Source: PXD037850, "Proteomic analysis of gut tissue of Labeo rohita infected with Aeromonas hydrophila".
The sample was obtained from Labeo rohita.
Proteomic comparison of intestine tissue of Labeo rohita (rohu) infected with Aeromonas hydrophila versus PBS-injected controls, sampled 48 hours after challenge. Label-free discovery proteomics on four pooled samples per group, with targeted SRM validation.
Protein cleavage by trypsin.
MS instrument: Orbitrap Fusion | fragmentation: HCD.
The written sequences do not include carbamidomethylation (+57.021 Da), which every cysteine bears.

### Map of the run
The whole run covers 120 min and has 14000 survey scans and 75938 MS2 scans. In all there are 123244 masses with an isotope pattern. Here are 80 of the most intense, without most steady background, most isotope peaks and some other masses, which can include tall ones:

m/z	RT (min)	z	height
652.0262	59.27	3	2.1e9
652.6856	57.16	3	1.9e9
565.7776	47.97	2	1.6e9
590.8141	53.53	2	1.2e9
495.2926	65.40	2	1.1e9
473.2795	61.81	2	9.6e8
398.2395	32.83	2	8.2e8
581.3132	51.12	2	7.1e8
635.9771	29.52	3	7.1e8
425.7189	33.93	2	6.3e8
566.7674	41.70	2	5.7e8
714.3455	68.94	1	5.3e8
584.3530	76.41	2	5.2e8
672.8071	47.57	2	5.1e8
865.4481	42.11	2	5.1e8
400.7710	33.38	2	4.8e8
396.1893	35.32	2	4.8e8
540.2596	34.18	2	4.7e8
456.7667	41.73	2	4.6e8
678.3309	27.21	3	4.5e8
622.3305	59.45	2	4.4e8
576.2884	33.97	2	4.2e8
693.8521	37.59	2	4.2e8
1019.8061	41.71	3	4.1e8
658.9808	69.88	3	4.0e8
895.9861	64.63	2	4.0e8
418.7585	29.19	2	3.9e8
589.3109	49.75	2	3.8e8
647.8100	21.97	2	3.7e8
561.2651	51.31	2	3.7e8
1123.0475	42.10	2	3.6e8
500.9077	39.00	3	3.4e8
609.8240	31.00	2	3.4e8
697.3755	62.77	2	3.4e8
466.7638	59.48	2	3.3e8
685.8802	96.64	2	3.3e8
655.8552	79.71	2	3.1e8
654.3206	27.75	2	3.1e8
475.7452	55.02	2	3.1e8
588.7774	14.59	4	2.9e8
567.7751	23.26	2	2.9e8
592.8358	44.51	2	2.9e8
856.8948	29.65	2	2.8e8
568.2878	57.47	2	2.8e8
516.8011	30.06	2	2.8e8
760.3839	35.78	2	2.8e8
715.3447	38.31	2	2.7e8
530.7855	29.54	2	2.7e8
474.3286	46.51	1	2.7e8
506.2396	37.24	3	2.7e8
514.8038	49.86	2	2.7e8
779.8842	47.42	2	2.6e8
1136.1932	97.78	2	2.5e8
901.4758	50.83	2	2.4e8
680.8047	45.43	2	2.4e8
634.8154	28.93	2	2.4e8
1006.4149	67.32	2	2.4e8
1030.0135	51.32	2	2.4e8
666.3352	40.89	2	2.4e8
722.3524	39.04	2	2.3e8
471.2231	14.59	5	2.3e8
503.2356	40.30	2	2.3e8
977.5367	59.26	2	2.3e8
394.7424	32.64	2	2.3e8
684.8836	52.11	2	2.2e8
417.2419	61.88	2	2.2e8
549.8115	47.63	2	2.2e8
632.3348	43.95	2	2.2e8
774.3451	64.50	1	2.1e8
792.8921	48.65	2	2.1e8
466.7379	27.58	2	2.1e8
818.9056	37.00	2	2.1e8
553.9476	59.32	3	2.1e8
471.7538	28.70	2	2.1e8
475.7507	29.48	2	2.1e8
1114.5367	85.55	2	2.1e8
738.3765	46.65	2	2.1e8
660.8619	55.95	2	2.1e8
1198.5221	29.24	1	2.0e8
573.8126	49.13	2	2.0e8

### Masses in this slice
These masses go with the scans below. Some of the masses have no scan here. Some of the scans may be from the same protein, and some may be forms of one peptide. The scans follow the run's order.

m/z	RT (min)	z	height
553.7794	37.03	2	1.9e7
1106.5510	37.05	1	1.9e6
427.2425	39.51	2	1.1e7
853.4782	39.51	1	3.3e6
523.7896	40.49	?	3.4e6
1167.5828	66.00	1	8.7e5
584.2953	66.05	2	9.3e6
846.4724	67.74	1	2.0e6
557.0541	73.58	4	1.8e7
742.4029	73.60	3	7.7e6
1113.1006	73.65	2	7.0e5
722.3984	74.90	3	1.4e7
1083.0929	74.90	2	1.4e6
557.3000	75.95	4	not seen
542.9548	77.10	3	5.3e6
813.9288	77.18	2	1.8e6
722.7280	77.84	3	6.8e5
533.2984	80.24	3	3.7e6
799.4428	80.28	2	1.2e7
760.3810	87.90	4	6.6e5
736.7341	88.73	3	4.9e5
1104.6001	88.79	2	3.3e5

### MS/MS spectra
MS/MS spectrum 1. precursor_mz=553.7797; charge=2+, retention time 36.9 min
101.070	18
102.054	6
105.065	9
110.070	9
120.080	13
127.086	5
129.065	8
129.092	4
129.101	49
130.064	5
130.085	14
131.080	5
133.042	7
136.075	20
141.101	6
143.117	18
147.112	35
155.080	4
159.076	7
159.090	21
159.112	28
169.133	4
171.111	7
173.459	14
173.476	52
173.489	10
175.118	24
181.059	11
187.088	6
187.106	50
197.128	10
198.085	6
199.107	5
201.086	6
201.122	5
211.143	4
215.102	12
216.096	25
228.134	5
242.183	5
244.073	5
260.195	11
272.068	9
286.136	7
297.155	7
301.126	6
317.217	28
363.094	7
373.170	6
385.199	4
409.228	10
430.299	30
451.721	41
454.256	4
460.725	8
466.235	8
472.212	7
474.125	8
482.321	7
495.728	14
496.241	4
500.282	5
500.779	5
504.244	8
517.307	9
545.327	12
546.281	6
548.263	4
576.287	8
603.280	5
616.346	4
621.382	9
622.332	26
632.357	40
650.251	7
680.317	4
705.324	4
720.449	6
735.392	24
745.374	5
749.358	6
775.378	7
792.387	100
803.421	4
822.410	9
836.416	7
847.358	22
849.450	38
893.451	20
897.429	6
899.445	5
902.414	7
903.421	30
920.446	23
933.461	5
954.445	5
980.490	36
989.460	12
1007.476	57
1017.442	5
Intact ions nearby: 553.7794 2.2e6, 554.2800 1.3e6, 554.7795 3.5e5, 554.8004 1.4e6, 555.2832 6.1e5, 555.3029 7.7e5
Ion assignments:
- y(1) +K, 147.112
- y(2) +L, 260.195
- y(3) +G, 317.217
- y(4) +L, 430.299
- y(5) +D, 545.327
- y(6) +S, 632.357
- y(7) +C, 792.387
- y(8) +Q, 920.446
- y(8)++, 460.725
- y(9) +S, 1007.476
- y(9)++, 504.244
- b(2) +VS, 187.106
- b(8), 847.358
- y(1)-H2O, 129.101
- y(1)-NH3, 130.085
- y(2)-H2O, 242.183
- y(8)-NH3, 903.421
- y(8)-H2O++, 451.721
- y(9)-H2O, 989.460
- y(9)-NH3++, 495.728
- b(3)-H2O, 297.155
- a(2), 159.112
- LG-CO internal, 143.117
- LG internal, 171.111
- SQ-H2O internal, 198.085
- SQ internal, 216.096
- DLG internal, 286.136
- CSD internal, 363.094
- SDLG internal, 373.170
- Imm-Q, 101.070
- Imm-C(cam), 133.042
Proposed peptide: VSQCSDLGLK
Probability correct: 0.99
Source protein: Decorin (ROHU_026585, A0A498M9M2)

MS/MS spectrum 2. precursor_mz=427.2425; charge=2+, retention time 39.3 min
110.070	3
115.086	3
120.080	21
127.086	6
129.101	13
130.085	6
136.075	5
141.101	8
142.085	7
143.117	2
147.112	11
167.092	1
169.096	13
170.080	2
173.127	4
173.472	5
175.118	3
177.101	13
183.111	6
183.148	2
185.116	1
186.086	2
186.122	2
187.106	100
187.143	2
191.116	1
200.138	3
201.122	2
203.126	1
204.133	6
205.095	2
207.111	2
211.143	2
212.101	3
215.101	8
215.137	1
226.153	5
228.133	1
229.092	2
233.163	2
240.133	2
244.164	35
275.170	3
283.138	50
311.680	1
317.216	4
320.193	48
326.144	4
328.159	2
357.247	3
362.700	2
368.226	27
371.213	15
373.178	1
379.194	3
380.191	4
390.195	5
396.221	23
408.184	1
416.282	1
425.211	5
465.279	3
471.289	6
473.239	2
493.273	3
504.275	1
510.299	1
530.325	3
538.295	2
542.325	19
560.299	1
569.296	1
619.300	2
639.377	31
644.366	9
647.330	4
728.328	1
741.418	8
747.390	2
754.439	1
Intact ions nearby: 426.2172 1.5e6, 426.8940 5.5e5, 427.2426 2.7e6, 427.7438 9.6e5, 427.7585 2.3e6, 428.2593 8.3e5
Ion assignments:
- y(1) +K, 147.112
- y(2) +P, 244.164
- y(3) +I, 357.247
- y(4) +N, 471.289
- y(5) +A, 542.325
- y(6) +P, 639.377
- y(6)++, 320.193
- b(2) +DV, 215.101
- y(1)-H2O, 129.101
- y(1)-NH3, 130.085
- y(2)-H2O, 226.153
- y(6)-NH3++, 311.680
- a(2), 187.106
- PA-CO internal, 141.101
- PA internal, 169.096
- AN internal, 186.086
- NI-CO internal, 200.138
- NI internal, 228.133
- PAN internal, 283.138
- PANI internal, 396.221
- PANIP internal, 493.273
Proposed peptide: DVPANIPK
Probability correct: 0.99
Source protein: Decorin (ROHU_026585, A0A498M9M2)
Likely also present: LPNNVLGK (2+), giving y(2) 204.133, b(2) 211.143, y(3) 317.216, y(4) 416.282, y(5) 530.325, b(5) 538.295, y(6) 644.366, y(7) 741.418

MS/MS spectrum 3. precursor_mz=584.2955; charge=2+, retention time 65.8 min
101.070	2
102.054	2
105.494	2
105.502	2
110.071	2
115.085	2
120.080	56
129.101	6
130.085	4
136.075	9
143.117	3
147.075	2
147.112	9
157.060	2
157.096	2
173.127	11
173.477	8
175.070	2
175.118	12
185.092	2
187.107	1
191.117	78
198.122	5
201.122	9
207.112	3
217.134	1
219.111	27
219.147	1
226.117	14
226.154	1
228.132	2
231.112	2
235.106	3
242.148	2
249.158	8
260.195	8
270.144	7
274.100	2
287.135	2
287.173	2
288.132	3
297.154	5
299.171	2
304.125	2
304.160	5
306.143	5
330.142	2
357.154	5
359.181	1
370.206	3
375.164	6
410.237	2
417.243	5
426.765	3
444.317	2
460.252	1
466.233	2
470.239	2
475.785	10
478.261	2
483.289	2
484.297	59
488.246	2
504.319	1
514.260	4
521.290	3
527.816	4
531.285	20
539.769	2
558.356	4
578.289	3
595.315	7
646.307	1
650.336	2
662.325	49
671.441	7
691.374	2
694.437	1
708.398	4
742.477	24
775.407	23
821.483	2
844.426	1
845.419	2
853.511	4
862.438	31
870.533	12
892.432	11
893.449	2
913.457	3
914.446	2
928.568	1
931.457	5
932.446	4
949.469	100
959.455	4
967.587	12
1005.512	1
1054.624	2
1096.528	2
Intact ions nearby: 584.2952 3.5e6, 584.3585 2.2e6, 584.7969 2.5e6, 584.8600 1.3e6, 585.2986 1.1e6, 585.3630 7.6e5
Ion assignments:
- y(1) +R, 175.118
- y(2) +E, 304.160
- y(3) +L, 417.243
- y(4) +N, 531.285
- y(5) +M, 662.325
- y(6) +L, 775.407
- y(7) +S, 862.438
- y(8) +S, 949.469
- y(9) +F, 1096.528
- b(2) +AF, 219.111
- b(3) +S, 306.143
- y(2)-NH3, 287.135
- y(4)-NH3, 514.260
- y(7)-H2O, 844.426
- y(7)-NH3, 845.419
- y(8)-H2O, 931.457
- y(8)-NH3, 932.446
- y(8)-H2O++, 466.233
- y(9)-H2O++, 539.769
- b(3)-H2O, 288.132
- b(4)-H2O, 375.164
- b(5)-H2O, 488.246
- a(2), 191.117
- SS-CO internal, 147.075
- SS-H2O internal, 157.060
- SS internal, 175.070
- FS-CO internal, 207.112
- NL internal, 228.132
- FS internal, 235.106
- Imm-E, 102.054
- Imm-F, 120.080
Proposed peptide: AFSSLMNLER
Probability correct: 0.99
Source protein: Decorin (ROHU_026585, A0A498M9M2)
Likely also present: ISPQALNAIIK (2+), giving y(1) 147.112, b(2) 201.122, y(2) 260.195, y(4) 444.317, y(5) 558.356, y(6) 671.441, y(7) 742.477, y(8) 870.533, y(9) 967.587, y(10) 1054.624

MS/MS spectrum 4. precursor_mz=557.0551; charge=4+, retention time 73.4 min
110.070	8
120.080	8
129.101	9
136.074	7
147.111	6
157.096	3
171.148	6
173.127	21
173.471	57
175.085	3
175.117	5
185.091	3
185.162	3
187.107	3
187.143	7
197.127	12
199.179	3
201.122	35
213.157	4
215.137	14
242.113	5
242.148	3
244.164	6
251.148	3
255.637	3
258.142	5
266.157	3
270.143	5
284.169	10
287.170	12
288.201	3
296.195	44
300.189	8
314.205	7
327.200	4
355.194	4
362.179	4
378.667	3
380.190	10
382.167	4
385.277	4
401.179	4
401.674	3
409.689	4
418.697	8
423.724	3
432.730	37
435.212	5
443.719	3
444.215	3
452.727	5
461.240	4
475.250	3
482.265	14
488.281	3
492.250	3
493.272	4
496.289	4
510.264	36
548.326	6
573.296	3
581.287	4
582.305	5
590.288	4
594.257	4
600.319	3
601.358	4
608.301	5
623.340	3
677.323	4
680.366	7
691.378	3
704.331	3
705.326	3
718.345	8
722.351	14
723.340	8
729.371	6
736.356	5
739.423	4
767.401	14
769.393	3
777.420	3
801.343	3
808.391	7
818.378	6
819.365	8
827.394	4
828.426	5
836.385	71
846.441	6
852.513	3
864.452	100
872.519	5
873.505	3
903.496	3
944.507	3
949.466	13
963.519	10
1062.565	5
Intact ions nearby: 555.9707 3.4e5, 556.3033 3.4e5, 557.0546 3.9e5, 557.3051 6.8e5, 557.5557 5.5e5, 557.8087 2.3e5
Ion assignments:
- y(1) +K, 147.111
- y(2) +H, 284.169
- y(4) +PE, 510.264
- y(4)++, 255.637
- y(5) +L, 623.340
- y(6) +G, 680.366
- y(7) +S, 767.401
- y(8) +P, 864.452
- y(8)++, 432.730
- y(9) +V, 963.519
- y(9)++, 482.265
- b(3) +ELH, 380.190
- b(4) +L, 493.272
- b(5) +D, 608.301
- b(6) +N, 722.351
- b(7) +N, 836.385
- b(7)++, 418.697
- b(8) +I, 949.466
- b(9) +L, 1062.565
- b(10)++ +T, 582.305
- y(1)-H2O, 129.101
- y(2)-H2O, 266.157
- y(4)-H2O, 492.250
- y(8)-H2O, 846.441
- y(8)-H2O++, 423.724
- b(3)-H2O, 362.179
- b(5)-H2O, 590.288
- b(6)-H2O, 704.331
- b(6)-NH3, 705.326
- b(7)-H2O, 818.378
- b(7)-NH3, 819.365
- b(7)-H2O++, 409.689
- b(10)-H2O++, 573.296
- a(2), 215.137
- a(7), 808.391
- PS-CO internal, 157.096
- TV-CO internal, 173.127
- PS internal, 185.091
- VP internal, 197.127
- TV internal, 201.122
- PSG internal, 242.113
- LH internal, 251.148
- SGL internal, 258.142
- VVP internal, 296.195
- TVV internal, 300.189
- LTV internal, 314.205
- PSGL internal, 355.194
- PSGLPE internal, 581.287
- Imm-H, 110.070
Proposed peptide: ELHLDNNILTVVPSGLPEHK
Probability correct: 0.99
Source protein: Decorin (ROHU_026585, A0A498M9M2)

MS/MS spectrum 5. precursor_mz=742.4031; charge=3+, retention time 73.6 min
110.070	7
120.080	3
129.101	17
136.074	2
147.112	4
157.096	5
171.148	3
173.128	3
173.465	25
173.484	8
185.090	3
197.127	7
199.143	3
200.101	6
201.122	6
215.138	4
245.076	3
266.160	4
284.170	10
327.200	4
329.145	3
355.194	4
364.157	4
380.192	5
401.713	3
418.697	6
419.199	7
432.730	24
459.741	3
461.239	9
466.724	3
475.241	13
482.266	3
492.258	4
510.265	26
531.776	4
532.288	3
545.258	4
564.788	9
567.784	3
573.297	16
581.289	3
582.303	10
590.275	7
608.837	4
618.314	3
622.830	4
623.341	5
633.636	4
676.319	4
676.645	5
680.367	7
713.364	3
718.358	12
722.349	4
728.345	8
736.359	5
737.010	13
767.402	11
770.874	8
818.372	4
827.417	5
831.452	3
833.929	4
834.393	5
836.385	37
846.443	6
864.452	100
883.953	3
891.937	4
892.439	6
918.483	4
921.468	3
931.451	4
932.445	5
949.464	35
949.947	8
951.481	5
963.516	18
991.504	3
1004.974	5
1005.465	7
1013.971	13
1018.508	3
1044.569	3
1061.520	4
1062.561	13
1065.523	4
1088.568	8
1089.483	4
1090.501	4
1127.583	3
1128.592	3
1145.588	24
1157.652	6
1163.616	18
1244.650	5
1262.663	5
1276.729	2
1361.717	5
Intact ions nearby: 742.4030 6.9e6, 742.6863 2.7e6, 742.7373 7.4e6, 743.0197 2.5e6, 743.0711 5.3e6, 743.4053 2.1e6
The same neutral mass as scan 4, in a different charge state and at about the same time. Shared peaks include that scan's y(4), y(5), y(6), y(7), y(8), y(8)++, y(9) and y(9)++.
Ion assignments:
- y(1) +K, 147.112
- y(2) +H, 284.170
- y(4) +PE, 510.265
- y(5) +L, 623.341
- y(6) +G, 680.367
- y(7) +S, 767.402
- y(8) +P, 864.452
- y(8)++, 432.730
- y(9) +V, 963.516
- y(9)++, 482.266
- y(12) +LTV, 1276.729
- b(3) +ELH, 380.192
- b(6) +LDN, 722.349
- b(7) +N, 836.385
- b(7)++, 418.697
- b(8) +I, 949.464
- b(8)++, 475.241
- b(9) +L, 1062.561
- b(9)++, 531.776
- b(10) +T, 1163.616
- b(10)++, 582.303
- b(11) +V, 1262.663
- b(12) +V, 1361.717
- y(1)-H2O, 129.101
- y(2)-H2O, 266.160
- y(4)-H2O, 492.258
- y(8)-H2O, 846.443
- y(10)-H2O, 1044.569
- b(7)-H2O, 818.372
- b(8)-H2O, 931.451
- b(8)-NH3, 932.445
- b(8)-NH3++, 466.724
- b(10)-H2O, 1145.588
- b(10)-H2O++, 573.297
- b(11)-H2O, 1244.650
- b(11)-H2O++, 622.830
- a(2), 215.138
- a(8), 921.468
- PS-CO internal, 157.096
- VV-CO internal, 171.148
- TV-CO internal, 173.128
- PS internal, 185.090
- VP internal, 197.127
- VV internal, 199.143
- TV internal, 201.122
- PSGL internal, 355.194
- PEH internal, 364.157
- PSGLPE internal, 581.289
- Imm-H, 110.070
Proposed peptide: ELHLDNNILTVVPSGLPEHK
Probability correct: 0.99
Source protein: Decorin (ROHU_026585, A0A498M9M2)

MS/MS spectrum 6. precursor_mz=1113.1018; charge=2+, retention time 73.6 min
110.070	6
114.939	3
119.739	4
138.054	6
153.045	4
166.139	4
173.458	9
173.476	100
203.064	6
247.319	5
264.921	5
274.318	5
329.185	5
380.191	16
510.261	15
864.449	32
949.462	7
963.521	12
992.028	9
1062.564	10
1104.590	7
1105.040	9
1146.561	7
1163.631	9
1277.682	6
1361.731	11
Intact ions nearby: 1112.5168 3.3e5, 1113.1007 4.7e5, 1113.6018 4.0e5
Same neutral mass as scan 5, in a different charge state and at about the same time. Recurring here: that scan's b(3), b(8), b(9), b(12), y(4), y(8) and y(9).
Ion assignments:
- y(4), 510.261
- y(8), 864.449
- y(9) +V, 963.521
- y(11) +TV, 1163.631
- y(18)++, 992.028
- b(3) +ELH, 380.191
- b(8), 949.462
- b(9) +L, 1062.564
- b(12) +TVV, 1361.731
- b(10)-NH3, 1146.561
- p-NH3++, 1104.590
- Imm-H, 110.070
Proposed peptide: ELHLDNNILTVVPSGLPEHK
Probability correct: 0.90
Source protein: Decorin (ROHU_026585, A0A498M9M2)

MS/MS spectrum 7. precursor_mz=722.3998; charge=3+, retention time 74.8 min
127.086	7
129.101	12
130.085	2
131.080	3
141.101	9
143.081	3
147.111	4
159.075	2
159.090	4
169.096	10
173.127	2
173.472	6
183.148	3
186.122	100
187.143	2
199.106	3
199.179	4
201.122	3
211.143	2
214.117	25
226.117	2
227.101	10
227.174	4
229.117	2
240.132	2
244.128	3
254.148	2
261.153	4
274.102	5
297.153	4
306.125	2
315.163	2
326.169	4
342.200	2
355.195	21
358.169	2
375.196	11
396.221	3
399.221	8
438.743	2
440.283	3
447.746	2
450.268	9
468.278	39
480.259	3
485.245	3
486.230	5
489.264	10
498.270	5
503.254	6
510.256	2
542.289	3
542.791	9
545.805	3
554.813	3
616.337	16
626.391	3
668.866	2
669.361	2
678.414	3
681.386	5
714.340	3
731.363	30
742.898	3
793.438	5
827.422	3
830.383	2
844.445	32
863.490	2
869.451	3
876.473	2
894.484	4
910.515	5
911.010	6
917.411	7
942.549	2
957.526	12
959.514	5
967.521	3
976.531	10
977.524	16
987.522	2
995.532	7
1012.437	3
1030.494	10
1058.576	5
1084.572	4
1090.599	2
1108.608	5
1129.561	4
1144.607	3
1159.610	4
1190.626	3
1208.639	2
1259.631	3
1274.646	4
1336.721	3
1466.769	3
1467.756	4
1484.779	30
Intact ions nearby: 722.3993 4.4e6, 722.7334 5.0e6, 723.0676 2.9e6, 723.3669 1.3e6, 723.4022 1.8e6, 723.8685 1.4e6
Ion assignments:
- y(1) +K, 147.111
- y(2) +N, 261.153
- y(2)++, 131.080
- y(3) +N, 375.196
- y(4) +Q, 503.254
- y(5) +L, 616.337
- y(6) +D, 731.363
- y(7) +L, 844.445
- y(8) +L, 957.526
- y(9) +T, 1058.576
- y(11) +DT, 1274.646
- y(13) +PL, 1484.779
- y(13)++, 742.898
- y(15)++ +KI, 863.490
- y(17)++ +PE, 976.531
- b(2) +NV, 214.117
- b(6), 681.386
- b(11), 1208.639
- y(1)-H2O, 129.101
- y(1)-NH3, 130.085
- y(2)-NH3, 244.128
- y(3)-NH3, 358.169
- y(4)-H2O, 485.245
- y(4)-NH3, 486.230
- y(6)-NH3, 714.340
- y(7)-NH3, 827.422
- y(13)-H2O, 1466.769
- y(13)-NH3, 1467.756
- y(17)-H2O++, 967.521
- b(11)-H2O, 1190.626
- a(2), 186.122
- IP-CO internal, 183.148
- PE-CO internal, 199.106
- LL-CO internal, 199.179
- LD-CO internal, 201.122
- IP internal, 211.143
- PE internal, 227.101
- LL internal, 227.174
- LD internal, 229.117
- VPE internal, 326.169
- LLD internal, 342.200
- PEK internal, 355.195
- PEKI internal, 468.278
- PEKIPL internal, 678.414
Proposed peptide: NVPEKIPLDTTLLDLQNNK
Probability correct: 0.99
Source protein: Decorin (ROHU_026585, A0A498M9M2)

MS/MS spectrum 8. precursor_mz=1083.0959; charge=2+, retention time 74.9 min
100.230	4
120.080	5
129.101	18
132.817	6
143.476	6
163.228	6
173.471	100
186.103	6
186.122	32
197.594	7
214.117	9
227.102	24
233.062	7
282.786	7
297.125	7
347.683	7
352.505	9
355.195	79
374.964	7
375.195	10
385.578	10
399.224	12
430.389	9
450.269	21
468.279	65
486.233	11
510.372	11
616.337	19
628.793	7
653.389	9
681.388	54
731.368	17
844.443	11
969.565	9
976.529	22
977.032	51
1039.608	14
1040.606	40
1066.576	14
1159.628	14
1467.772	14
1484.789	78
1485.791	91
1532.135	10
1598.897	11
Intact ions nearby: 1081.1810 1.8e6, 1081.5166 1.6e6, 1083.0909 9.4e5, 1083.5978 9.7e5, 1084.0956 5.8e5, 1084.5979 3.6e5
The same neutral mass as scan 7, in a different charge state and at about the same time. The peaks in common include scan 7's b(2), b(6), y(3), y(5), y(6), y(7), y(13) and y(17)++.
Ion assignments:
- y(3) +NNK, 375.195
- y(5) +LQ, 616.337
- y(6) +D, 731.368
- y(7) +L, 844.443
- y(10) +TTL, 1159.628
- y(13) +PLD, 1484.789
- y(17)++, 976.529
- b(2) +NV, 214.117
- b(6), 681.388
- y(1)-H2O, 129.101
- y(4)-NH3, 486.233
- y(13)-NH3, 1467.772
- a(2), 186.122
- a(6), 653.389
- PEK internal, 355.195
- PEKI internal, 468.279
- y(17)++ 13C, 977.032
- y(13) 13C, 1485.791
Proposed peptide: NVPEKIPLDTTLLDLQNNK
Probability correct: 0.90
Source protein: Decorin (ROHU_026585, A0A498M9M2)

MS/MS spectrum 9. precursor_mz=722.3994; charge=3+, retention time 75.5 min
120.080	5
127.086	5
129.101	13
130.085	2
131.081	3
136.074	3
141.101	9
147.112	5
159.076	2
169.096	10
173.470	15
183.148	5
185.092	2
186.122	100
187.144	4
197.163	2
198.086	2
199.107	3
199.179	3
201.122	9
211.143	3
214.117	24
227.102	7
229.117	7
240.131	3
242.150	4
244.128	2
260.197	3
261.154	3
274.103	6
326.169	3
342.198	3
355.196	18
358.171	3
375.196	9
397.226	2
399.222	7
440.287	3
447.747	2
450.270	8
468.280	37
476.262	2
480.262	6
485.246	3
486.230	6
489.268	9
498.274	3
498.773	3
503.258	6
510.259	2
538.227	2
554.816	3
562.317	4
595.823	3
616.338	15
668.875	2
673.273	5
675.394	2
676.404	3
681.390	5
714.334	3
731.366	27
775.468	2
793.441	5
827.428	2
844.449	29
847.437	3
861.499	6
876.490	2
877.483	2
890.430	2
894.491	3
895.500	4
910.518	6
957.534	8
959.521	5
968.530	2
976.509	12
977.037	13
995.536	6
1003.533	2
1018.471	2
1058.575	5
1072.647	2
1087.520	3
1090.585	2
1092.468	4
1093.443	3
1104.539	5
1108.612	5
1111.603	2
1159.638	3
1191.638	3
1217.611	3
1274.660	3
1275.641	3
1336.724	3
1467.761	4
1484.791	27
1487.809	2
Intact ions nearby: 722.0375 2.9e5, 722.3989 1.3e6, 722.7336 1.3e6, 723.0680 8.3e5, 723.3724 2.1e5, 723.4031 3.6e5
The same neutral mass as scan 8, at another charge. Recurring here: scan 8's b(2), b(6), y(3), y(5), y(6), y(7), y(10) and y(13).
Ion assignments:
- y(1) +K, 147.112
- y(2) +N, 261.154
- y(2)++, 131.081
- y(3) +N, 375.196
- y(4) +Q, 503.258
- y(5) +L, 616.338
- y(6) +D, 731.366
- y(7) +L, 844.449
- y(8) +L, 957.534
- y(9) +T, 1058.575
- y(10) +T, 1159.638
- y(11) +D, 1274.660
- y(13) +PL, 1484.791
- b(2) +NV, 214.117
- b(6), 681.390
- y(1)-H2O, 129.101
- y(1)-NH3, 130.085
- y(2)-NH3, 244.128
- y(3)-NH3, 358.171
- y(4)-H2O, 485.246
- y(4)-NH3, 486.230
- y(6)-NH3, 714.334
- y(7)-NH3, 827.428
- y(13)-NH3, 1467.761
- b(10)-NH3, 1090.585
- b(11)-H2O++, 595.823
- a(2), 186.122
- IP-CO internal, 183.148
- PE-CO internal, 199.107
- LD-CO internal, 201.122
- IP internal, 211.143
- PE internal, 227.102
- LD internal, 229.117
- LQ internal, 242.150
- VPE internal, 326.169
- PEK internal, 355.196
- PEKI internal, 468.280
Proposed peptide: NVPEKIPLDTTLLDLQNNK
Probability correct: 0.99
Source protein: Decorin (ROHU_026585, A0A498M9M2)

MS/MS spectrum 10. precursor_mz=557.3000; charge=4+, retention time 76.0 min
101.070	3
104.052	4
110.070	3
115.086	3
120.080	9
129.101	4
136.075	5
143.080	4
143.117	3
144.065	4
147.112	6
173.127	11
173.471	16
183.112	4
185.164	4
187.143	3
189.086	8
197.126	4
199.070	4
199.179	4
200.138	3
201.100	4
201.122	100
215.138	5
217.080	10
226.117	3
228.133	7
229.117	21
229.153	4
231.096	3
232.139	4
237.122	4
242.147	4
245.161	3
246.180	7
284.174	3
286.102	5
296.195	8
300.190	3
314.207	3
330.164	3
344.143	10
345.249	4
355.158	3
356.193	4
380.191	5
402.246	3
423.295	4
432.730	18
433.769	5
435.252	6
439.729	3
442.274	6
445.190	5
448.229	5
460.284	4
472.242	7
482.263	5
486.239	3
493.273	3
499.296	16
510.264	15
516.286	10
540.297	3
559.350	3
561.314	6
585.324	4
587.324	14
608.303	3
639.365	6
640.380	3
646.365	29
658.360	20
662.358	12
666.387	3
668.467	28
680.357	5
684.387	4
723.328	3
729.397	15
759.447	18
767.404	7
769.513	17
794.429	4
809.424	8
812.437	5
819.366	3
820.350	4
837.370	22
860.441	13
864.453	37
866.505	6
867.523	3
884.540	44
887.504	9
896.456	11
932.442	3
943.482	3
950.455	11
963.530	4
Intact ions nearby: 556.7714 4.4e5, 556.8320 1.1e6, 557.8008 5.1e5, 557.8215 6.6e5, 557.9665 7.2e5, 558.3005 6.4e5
Against scan 4, this peptide measures about 0.98 Da heavier. The peaks in common include that scan's y(1), y(2), y(4), y(7), y(8), y(8)++, y(9) and y(9)++. Moved by the same mass: that scan's b(6) to 723.328, b(7) to 837.370, b(8) to 950.455.
Ion assignments:
- y(1) +K, 147.112
- y(2) +H, 284.174
- y(4) +PE, 510.264
- y(7) +SGL, 767.404
- y(8) +P, 864.453
- y(8)++, 432.730
- y(9) +V, 963.530
- y(9)++, 482.263
- y(15)+++, 540.297
- b(3) +ELH, 380.191
- b(4) +L, 493.273
- b(5) +D, 608.303
- b(6) +N[Deamidated], 723.328
- b(7) +N, 837.370
- b(8) +I, 950.455
- y(1)-H2O, 129.101
- y(6)-H2O, 662.358
- b(7)-H2O, 819.366
- b(7)-NH3, 820.350
- b(8)-H2O, 932.442
- a(2), 215.138
- VVP internal, 296.195
- TVV internal, 300.190
- LTV internal, 314.207
- LDN[Deamidated] internal, 344.143
- Imm-H, 110.070
Proposed peptide: ELHLDN[Deamidated]NILTVVPSGLPEHK
Probability correct: 0.80
Runners-up: ELHLDNN[Deamidated]ILTVVPSGLPEHK 0.15
Same sequence; the site is what is uncertain.
Source protein: Decorin (ROHU_026585, A0A498M9M2)

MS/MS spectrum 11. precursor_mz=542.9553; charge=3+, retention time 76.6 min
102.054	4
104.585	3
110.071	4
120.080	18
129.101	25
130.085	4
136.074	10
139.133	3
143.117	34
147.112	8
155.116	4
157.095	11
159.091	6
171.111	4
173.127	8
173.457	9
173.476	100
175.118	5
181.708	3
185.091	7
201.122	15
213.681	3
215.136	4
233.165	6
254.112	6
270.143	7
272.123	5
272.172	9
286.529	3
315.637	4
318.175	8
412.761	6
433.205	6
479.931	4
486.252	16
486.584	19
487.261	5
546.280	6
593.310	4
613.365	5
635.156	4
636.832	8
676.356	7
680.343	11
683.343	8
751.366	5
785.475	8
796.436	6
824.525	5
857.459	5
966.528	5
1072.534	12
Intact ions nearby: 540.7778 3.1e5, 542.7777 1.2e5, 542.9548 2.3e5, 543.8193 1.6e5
Ion assignments:
- y(1) +K, 147.112
- y(3) +GN, 318.175
- y(4) +D, 433.205
- y(5) +L, 546.280
- y(6) +H, 683.343
- y(7) +L, 796.436
- y(9) +FE, 1072.534
- y(10)++ +L, 593.310
- y(11)++ +S, 636.832
- y(12)++ +S, 680.343
- y(13)+++ +P, 486.252
- b(2) +GL, 171.111
- y(1)-H2O, 129.101
- y(1)-NH3, 130.085
- a(2), 143.117
- PSS-H2O internal, 254.112
- PSS internal, 272.123
- Imm-E, 102.054
- Imm-H, 110.071
- Imm-F, 120.080
- y(13)+++ 13C, 486.584
Proposed peptide: GLPSSLFELHLDGNK
Probability correct: 0.99
Source protein: Decorin (ROHU_026585, A0A498M9M2)

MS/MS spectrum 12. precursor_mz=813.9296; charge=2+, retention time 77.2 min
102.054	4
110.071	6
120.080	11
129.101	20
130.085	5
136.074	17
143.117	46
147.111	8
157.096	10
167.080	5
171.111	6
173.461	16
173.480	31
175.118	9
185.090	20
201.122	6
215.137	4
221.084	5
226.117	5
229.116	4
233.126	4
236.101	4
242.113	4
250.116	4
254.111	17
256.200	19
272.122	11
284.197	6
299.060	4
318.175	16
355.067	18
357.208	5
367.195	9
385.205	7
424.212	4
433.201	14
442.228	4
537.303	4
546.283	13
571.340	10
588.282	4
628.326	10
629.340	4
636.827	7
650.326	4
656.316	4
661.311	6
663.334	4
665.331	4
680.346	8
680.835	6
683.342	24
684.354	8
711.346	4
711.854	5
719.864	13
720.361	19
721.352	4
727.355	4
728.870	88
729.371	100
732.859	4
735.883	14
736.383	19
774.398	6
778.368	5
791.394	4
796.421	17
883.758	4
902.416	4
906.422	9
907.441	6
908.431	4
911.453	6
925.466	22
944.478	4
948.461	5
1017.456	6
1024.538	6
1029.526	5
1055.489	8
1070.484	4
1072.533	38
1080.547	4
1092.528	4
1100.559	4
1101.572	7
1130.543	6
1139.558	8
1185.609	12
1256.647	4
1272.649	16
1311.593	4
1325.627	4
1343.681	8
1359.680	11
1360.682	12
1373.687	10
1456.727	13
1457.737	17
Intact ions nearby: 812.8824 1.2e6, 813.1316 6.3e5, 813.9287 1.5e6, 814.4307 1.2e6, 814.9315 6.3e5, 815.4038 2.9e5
The same neutral mass as scan 11, at another charge. The peaks in common include that scan's y(3), y(4), y(5), y(6), y(7), y(9), y(11)++ and y(12)++.
Ion assignments:
- y(1) +K, 147.111
- y(3) +GN, 318.175
- y(4) +D, 433.201
- y(5) +L, 546.283
- y(6) +H, 683.342
- y(7) +L, 796.421
- y(8) +E, 925.466
- y(9) +F, 1072.533
- y(10) +L, 1185.609
- y(11) +S, 1272.649
- y(11)++, 636.827
- y(12) +S, 1359.680
- y(12)++, 680.346
- y(13) +P, 1456.727
- y(13)++, 728.870
- b(2) +GL, 171.111
- b(5) +PSS, 442.228
- y(1)-H2O, 129.101
- y(1)-NH3, 130.085
- y(6)-H2O, 665.331
- y(8)-NH3, 908.431
- y(13)-H2O++, 719.864
- y(13)-NH3++, 720.361
- b(5)-H2O, 424.212
- b(6)-H2O, 537.303
- a(2), 143.117
- PS-CO internal, 157.096
- PS-H2O internal, 167.080
- PS internal, 185.090
- SL internal, 201.122
- LD internal, 229.116
- PSS-H2O internal, 254.111
- PSS internal, 272.122
- LPSS internal, 385.205
- PSSLFE internal, 661.311
- Imm-E, 102.054
- Imm-H, 110.071
- Imm-F, 120.080
- y(13)++ 13C, 729.371
- y(12) 13C, 1360.682
- y(13) 13C, 1457.737
Proposed peptide: GLPSSLFELHLDGNK
Probability correct: 0.99
Source protein: Decorin (ROHU_026585, A0A498M9M2)

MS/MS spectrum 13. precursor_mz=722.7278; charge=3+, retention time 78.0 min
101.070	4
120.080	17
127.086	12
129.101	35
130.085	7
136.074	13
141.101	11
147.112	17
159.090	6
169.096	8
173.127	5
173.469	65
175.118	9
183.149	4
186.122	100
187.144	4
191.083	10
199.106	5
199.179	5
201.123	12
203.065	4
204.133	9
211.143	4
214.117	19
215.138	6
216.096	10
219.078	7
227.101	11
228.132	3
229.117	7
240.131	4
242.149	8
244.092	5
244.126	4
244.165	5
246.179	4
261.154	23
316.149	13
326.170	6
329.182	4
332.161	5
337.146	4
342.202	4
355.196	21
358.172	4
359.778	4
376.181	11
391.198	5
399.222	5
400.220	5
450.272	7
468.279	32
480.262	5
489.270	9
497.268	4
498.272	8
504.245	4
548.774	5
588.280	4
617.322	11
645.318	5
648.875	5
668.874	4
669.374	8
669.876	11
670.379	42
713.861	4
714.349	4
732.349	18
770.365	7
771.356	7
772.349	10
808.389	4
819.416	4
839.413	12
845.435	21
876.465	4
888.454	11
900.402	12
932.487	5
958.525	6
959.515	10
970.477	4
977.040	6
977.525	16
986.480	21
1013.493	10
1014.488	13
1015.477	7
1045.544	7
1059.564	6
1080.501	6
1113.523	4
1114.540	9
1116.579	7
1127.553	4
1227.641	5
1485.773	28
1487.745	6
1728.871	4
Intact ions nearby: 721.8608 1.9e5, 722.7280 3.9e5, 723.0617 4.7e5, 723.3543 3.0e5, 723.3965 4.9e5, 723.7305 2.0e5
Against scan 7, the neutral mass is about 0.98 Da heavier. Shared peaks include that scan's b(2), y(1) and y(2). Shifted by that mass: that scan's y(3) to 376.181, y(5) to 617.322, y(6) to 732.349, y(7) to 845.435, y(8) to 958.525.
Ion assignments:
- y(1) +K, 147.112
- y(2) +N, 261.154
- y(3) +N[Deamidated], 376.181
- y(5) +LQ, 617.322
- y(6) +D, 732.349
- y(7) +L, 845.435
- y(8) +L, 958.525
- y(9) +T, 1059.564
- y(13), 1485.773
- b(2) +NV, 214.117
- y(1)-H2O, 129.101
- y(1)-NH3, 130.085
- y(2)-NH3, 244.126
- y(3)-H2O, 358.172
- a(2), 186.122
- VPE internal, 326.170
- LLD internal, 342.202
- PEK internal, 355.196
- PEKI internal, 468.279
- Imm-Q, 101.070
Proposed peptide: NVPEKIPLDTTLLDLQN[Deamidated]NK
Probability correct: 0.95
Source protein: Decorin (ROHU_026585, A0A498M9M2)

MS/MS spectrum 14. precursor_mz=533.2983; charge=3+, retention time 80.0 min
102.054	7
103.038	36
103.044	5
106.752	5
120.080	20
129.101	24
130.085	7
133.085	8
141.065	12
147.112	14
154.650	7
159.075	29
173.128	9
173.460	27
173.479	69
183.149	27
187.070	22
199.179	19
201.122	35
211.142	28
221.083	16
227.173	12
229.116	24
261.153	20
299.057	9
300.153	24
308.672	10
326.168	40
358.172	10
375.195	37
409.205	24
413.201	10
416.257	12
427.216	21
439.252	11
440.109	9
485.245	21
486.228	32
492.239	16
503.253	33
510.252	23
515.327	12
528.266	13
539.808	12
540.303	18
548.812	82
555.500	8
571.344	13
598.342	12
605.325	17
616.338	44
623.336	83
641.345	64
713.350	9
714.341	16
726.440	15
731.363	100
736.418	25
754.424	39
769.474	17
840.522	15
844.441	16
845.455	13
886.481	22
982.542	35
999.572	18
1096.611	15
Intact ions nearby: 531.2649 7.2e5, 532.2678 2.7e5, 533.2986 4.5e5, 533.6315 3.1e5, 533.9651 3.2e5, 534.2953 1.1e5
Compared with scan 9, this peptide measures about 567.30 Da lighter. Shared peaks include that scan's y(1), y(2), y(3), y(4), y(5), y(6) and y(7).
Ion assignments:
- y(1) +K, 147.112
- y(2) +N, 261.153
- y(3) +N, 375.195
- y(4) +Q, 503.253
- y(5) +L, 616.338
- y(5)++, 308.672
- y(6) +D, 731.363
- y(7) +L, 844.441
- b(2) +IP, 211.142
- b(4) +LD, 439.252
- b(5) +T, 540.303
- b(6) +T, 641.345
- b(7) +L, 754.424
- b(9) +LD, 982.542
- y(1)-H2O, 129.101
- y(1)-NH3, 130.085
- y(3)-NH3, 358.172
- y(4)-H2O, 485.245
- y(4)-NH3, 486.228
- y(6)-H2O, 713.350
- y(6)-NH3, 714.341
- b(6)-H2O, 623.336
- b(7)-H2O, 736.418
- a(2), 183.149
- LL-CO internal, 199.179
- LD-CO internal, 201.122
- LL internal, 227.173
- LD internal, 229.116
- PLD internal, 326.168
- PLDT internal, 427.216
- PLDTT internal, 528.266
Proposed peptide: IPLDTTLLDLQNNK
Probability correct: 0.98
Source protein: Decorin (ROHU_026585, A0A498M9M2)

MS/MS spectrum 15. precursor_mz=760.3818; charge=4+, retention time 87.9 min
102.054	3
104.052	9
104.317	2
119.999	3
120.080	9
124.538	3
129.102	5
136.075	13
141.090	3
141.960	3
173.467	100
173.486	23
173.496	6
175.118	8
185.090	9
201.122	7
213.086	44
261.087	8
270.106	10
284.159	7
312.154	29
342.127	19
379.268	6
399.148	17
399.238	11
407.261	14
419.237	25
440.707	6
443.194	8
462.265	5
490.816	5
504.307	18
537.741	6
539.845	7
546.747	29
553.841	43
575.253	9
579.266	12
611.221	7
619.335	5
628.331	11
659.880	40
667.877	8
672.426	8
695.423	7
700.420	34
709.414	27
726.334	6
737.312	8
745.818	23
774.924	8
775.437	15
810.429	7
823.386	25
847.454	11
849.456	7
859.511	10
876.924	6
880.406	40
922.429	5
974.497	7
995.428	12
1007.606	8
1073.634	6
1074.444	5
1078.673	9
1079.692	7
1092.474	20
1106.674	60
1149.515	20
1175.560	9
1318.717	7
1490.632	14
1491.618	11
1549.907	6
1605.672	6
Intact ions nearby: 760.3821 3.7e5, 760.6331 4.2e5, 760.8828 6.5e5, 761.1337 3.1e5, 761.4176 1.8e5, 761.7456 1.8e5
Ion assignments:
- y(1) +R, 175.118
- y(3) +PF, 419.237
- y(4) +C, 579.266
- y(5) +F, 726.334
- y(6) +P, 823.386
- y(7) +G, 880.406
- y(7)++, 440.707
- y(8) +D, 995.428
- y(9) +P, 1092.474
- y(9)++, 546.747
- y(10) +G, 1149.515
- y(10)++, 575.253
- y(13) +PDE, 1490.632
- y(13)++, 745.818
- b(6), 700.420
- b(7)++ +P, 399.238
- b(9) +PL, 1007.606
- b(9)++, 504.307
- b(10) +V, 1106.674
- b(10)++, 553.841
- b(12)++ +PD, 659.880
- b(13)++ +V, 709.414
- y(9)-H2O++, 537.741
- a(6), 672.426
- a(10), 1078.673
- PD-CO internal, 185.090
- PD internal, 213.086
- GPD internal, 270.106
- VPD internal, 312.154
- PDE internal, 342.127
- PDEG internal, 399.148
- PPLV internal, 407.261
- PDVM internal, 443.194
- Imm-E, 102.054
- Imm-M, 104.052
- Imm-F, 120.080
Proposed peptide: RPPVHLPPLVPDVMPDEGPDGPFCPFR
Probability correct: 0.99
Source protein: Decorin (ROHU_026585, A0A498M9M2)

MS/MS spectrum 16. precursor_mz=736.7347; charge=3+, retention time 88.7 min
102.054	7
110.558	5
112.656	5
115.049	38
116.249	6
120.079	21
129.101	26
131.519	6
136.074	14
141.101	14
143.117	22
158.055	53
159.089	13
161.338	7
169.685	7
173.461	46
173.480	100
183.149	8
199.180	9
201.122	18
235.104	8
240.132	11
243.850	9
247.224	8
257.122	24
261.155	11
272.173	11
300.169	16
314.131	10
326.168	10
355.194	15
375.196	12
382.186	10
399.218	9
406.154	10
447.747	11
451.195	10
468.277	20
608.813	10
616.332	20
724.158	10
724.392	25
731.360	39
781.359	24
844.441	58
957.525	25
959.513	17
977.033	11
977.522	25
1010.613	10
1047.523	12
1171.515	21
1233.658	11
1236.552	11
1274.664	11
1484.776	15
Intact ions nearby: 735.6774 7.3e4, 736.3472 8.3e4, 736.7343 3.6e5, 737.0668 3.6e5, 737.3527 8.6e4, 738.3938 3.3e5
Against scan 7, this peptide measures about 43.00 Da heavier. Recurring here: that scan's y(2), y(3), y(5), y(6), y(7), y(8), y(11) and y(13). Moved by the same mass: that scan's b(2) to 257.122, b(6) to 724.392.
Ion assignments:
- y(2) +NK, 261.155
- y(3) +N, 375.196
- y(5) +LQ, 616.332
- y(6) +D, 731.360
- y(7) +L, 844.441
- y(8) +L, 957.525
- y(11) +DTT, 1274.664
- y(13) +PL, 1484.776
- b(1) +[Carbamyl]-N, 158.055
- b(2) +V, 257.122
- b(6), 724.392
- y(1)-H2O, 129.101
- VPE internal, 326.168
- PEK internal, 355.194
- PEKI internal, 468.277
- Imm-E, 102.054
Proposed peptide: [Carbamyl]-NVPEKIPLDTTLLDLQNNK
Probability correct: 0.90
Source protein: Decorin (ROHU_026585, A0A498M9M2)

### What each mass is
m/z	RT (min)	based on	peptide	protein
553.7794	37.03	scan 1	VSQCSDLGLK	Decorin (A0A498M9M2)
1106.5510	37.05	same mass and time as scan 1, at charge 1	VSQCSDLGLK	Decorin (A0A498M9M2)
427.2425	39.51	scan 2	DVPANIPK	Decorin (A0A498M9M2)
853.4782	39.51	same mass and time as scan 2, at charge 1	DVPANIPK	Decorin (A0A498M9M2)
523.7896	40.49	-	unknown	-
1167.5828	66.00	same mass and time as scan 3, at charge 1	AFSSLMNLER	Decorin (A0A498M9M2)
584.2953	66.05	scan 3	AFSSLMNLER	Decorin (A0A498M9M2)
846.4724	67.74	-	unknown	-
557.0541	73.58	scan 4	ELHLDNNILTVVPSGLPEHK	Decorin (A0A498M9M2)
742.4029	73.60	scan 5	ELHLDNNILTVVPSGLPEHK	Decorin (A0A498M9M2)
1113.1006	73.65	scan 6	ELHLDNNILTVVPSGLPEHK	Decorin (A0A498M9M2)
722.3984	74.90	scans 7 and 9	NVPEKIPLDTTLLDLQNNK	Decorin (A0A498M9M2)
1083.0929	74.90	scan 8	NVPEKIPLDTTLLDLQNNK	Decorin (A0A498M9M2)
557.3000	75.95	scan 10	ELHLDN[Deamidated]NILTVVPSGLPEHK (site uncertain)	Decorin (A0A498M9M2)
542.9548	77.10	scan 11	GLPSSLFELHLDGNK	Decorin (A0A498M9M2)
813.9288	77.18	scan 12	GLPSSLFELHLDGNK	Decorin (A0A498M9M2)
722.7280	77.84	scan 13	NVPEKIPLDTTLLDLQN[Deamidated]NK	Decorin (A0A498M9M2)
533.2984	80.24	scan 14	IPLDTTLLDLQNNK	Decorin (A0A498M9M2)
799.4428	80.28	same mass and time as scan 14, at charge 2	IPLDTTLLDLQNNK	Decorin (A0A498M9M2)
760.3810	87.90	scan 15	RPPVHLPPLVPDVMPDEGPDGPFCPFR	Decorin (A0A498M9M2)
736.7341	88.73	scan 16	[Carbamyl]-NVPEKIPLDTTLLDLQNNK	Decorin (A0A498M9M2)
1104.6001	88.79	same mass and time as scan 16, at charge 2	[Carbamyl]-NVPEKIPLDTTLLDLQNNK	Decorin (A0A498M9M2)

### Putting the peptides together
- Scans 1, 2, 3, 4, 5, 6, 7, 8, 9, 10, 11, 12, 13, 14, 15 and 16: 8 peptides of Decorin (ROHU_026585, A0A498M9M2). These scans cover residues 94-120, 127-155, 187-196, 206-213, 281-295 and 336-355 of its 424 residues.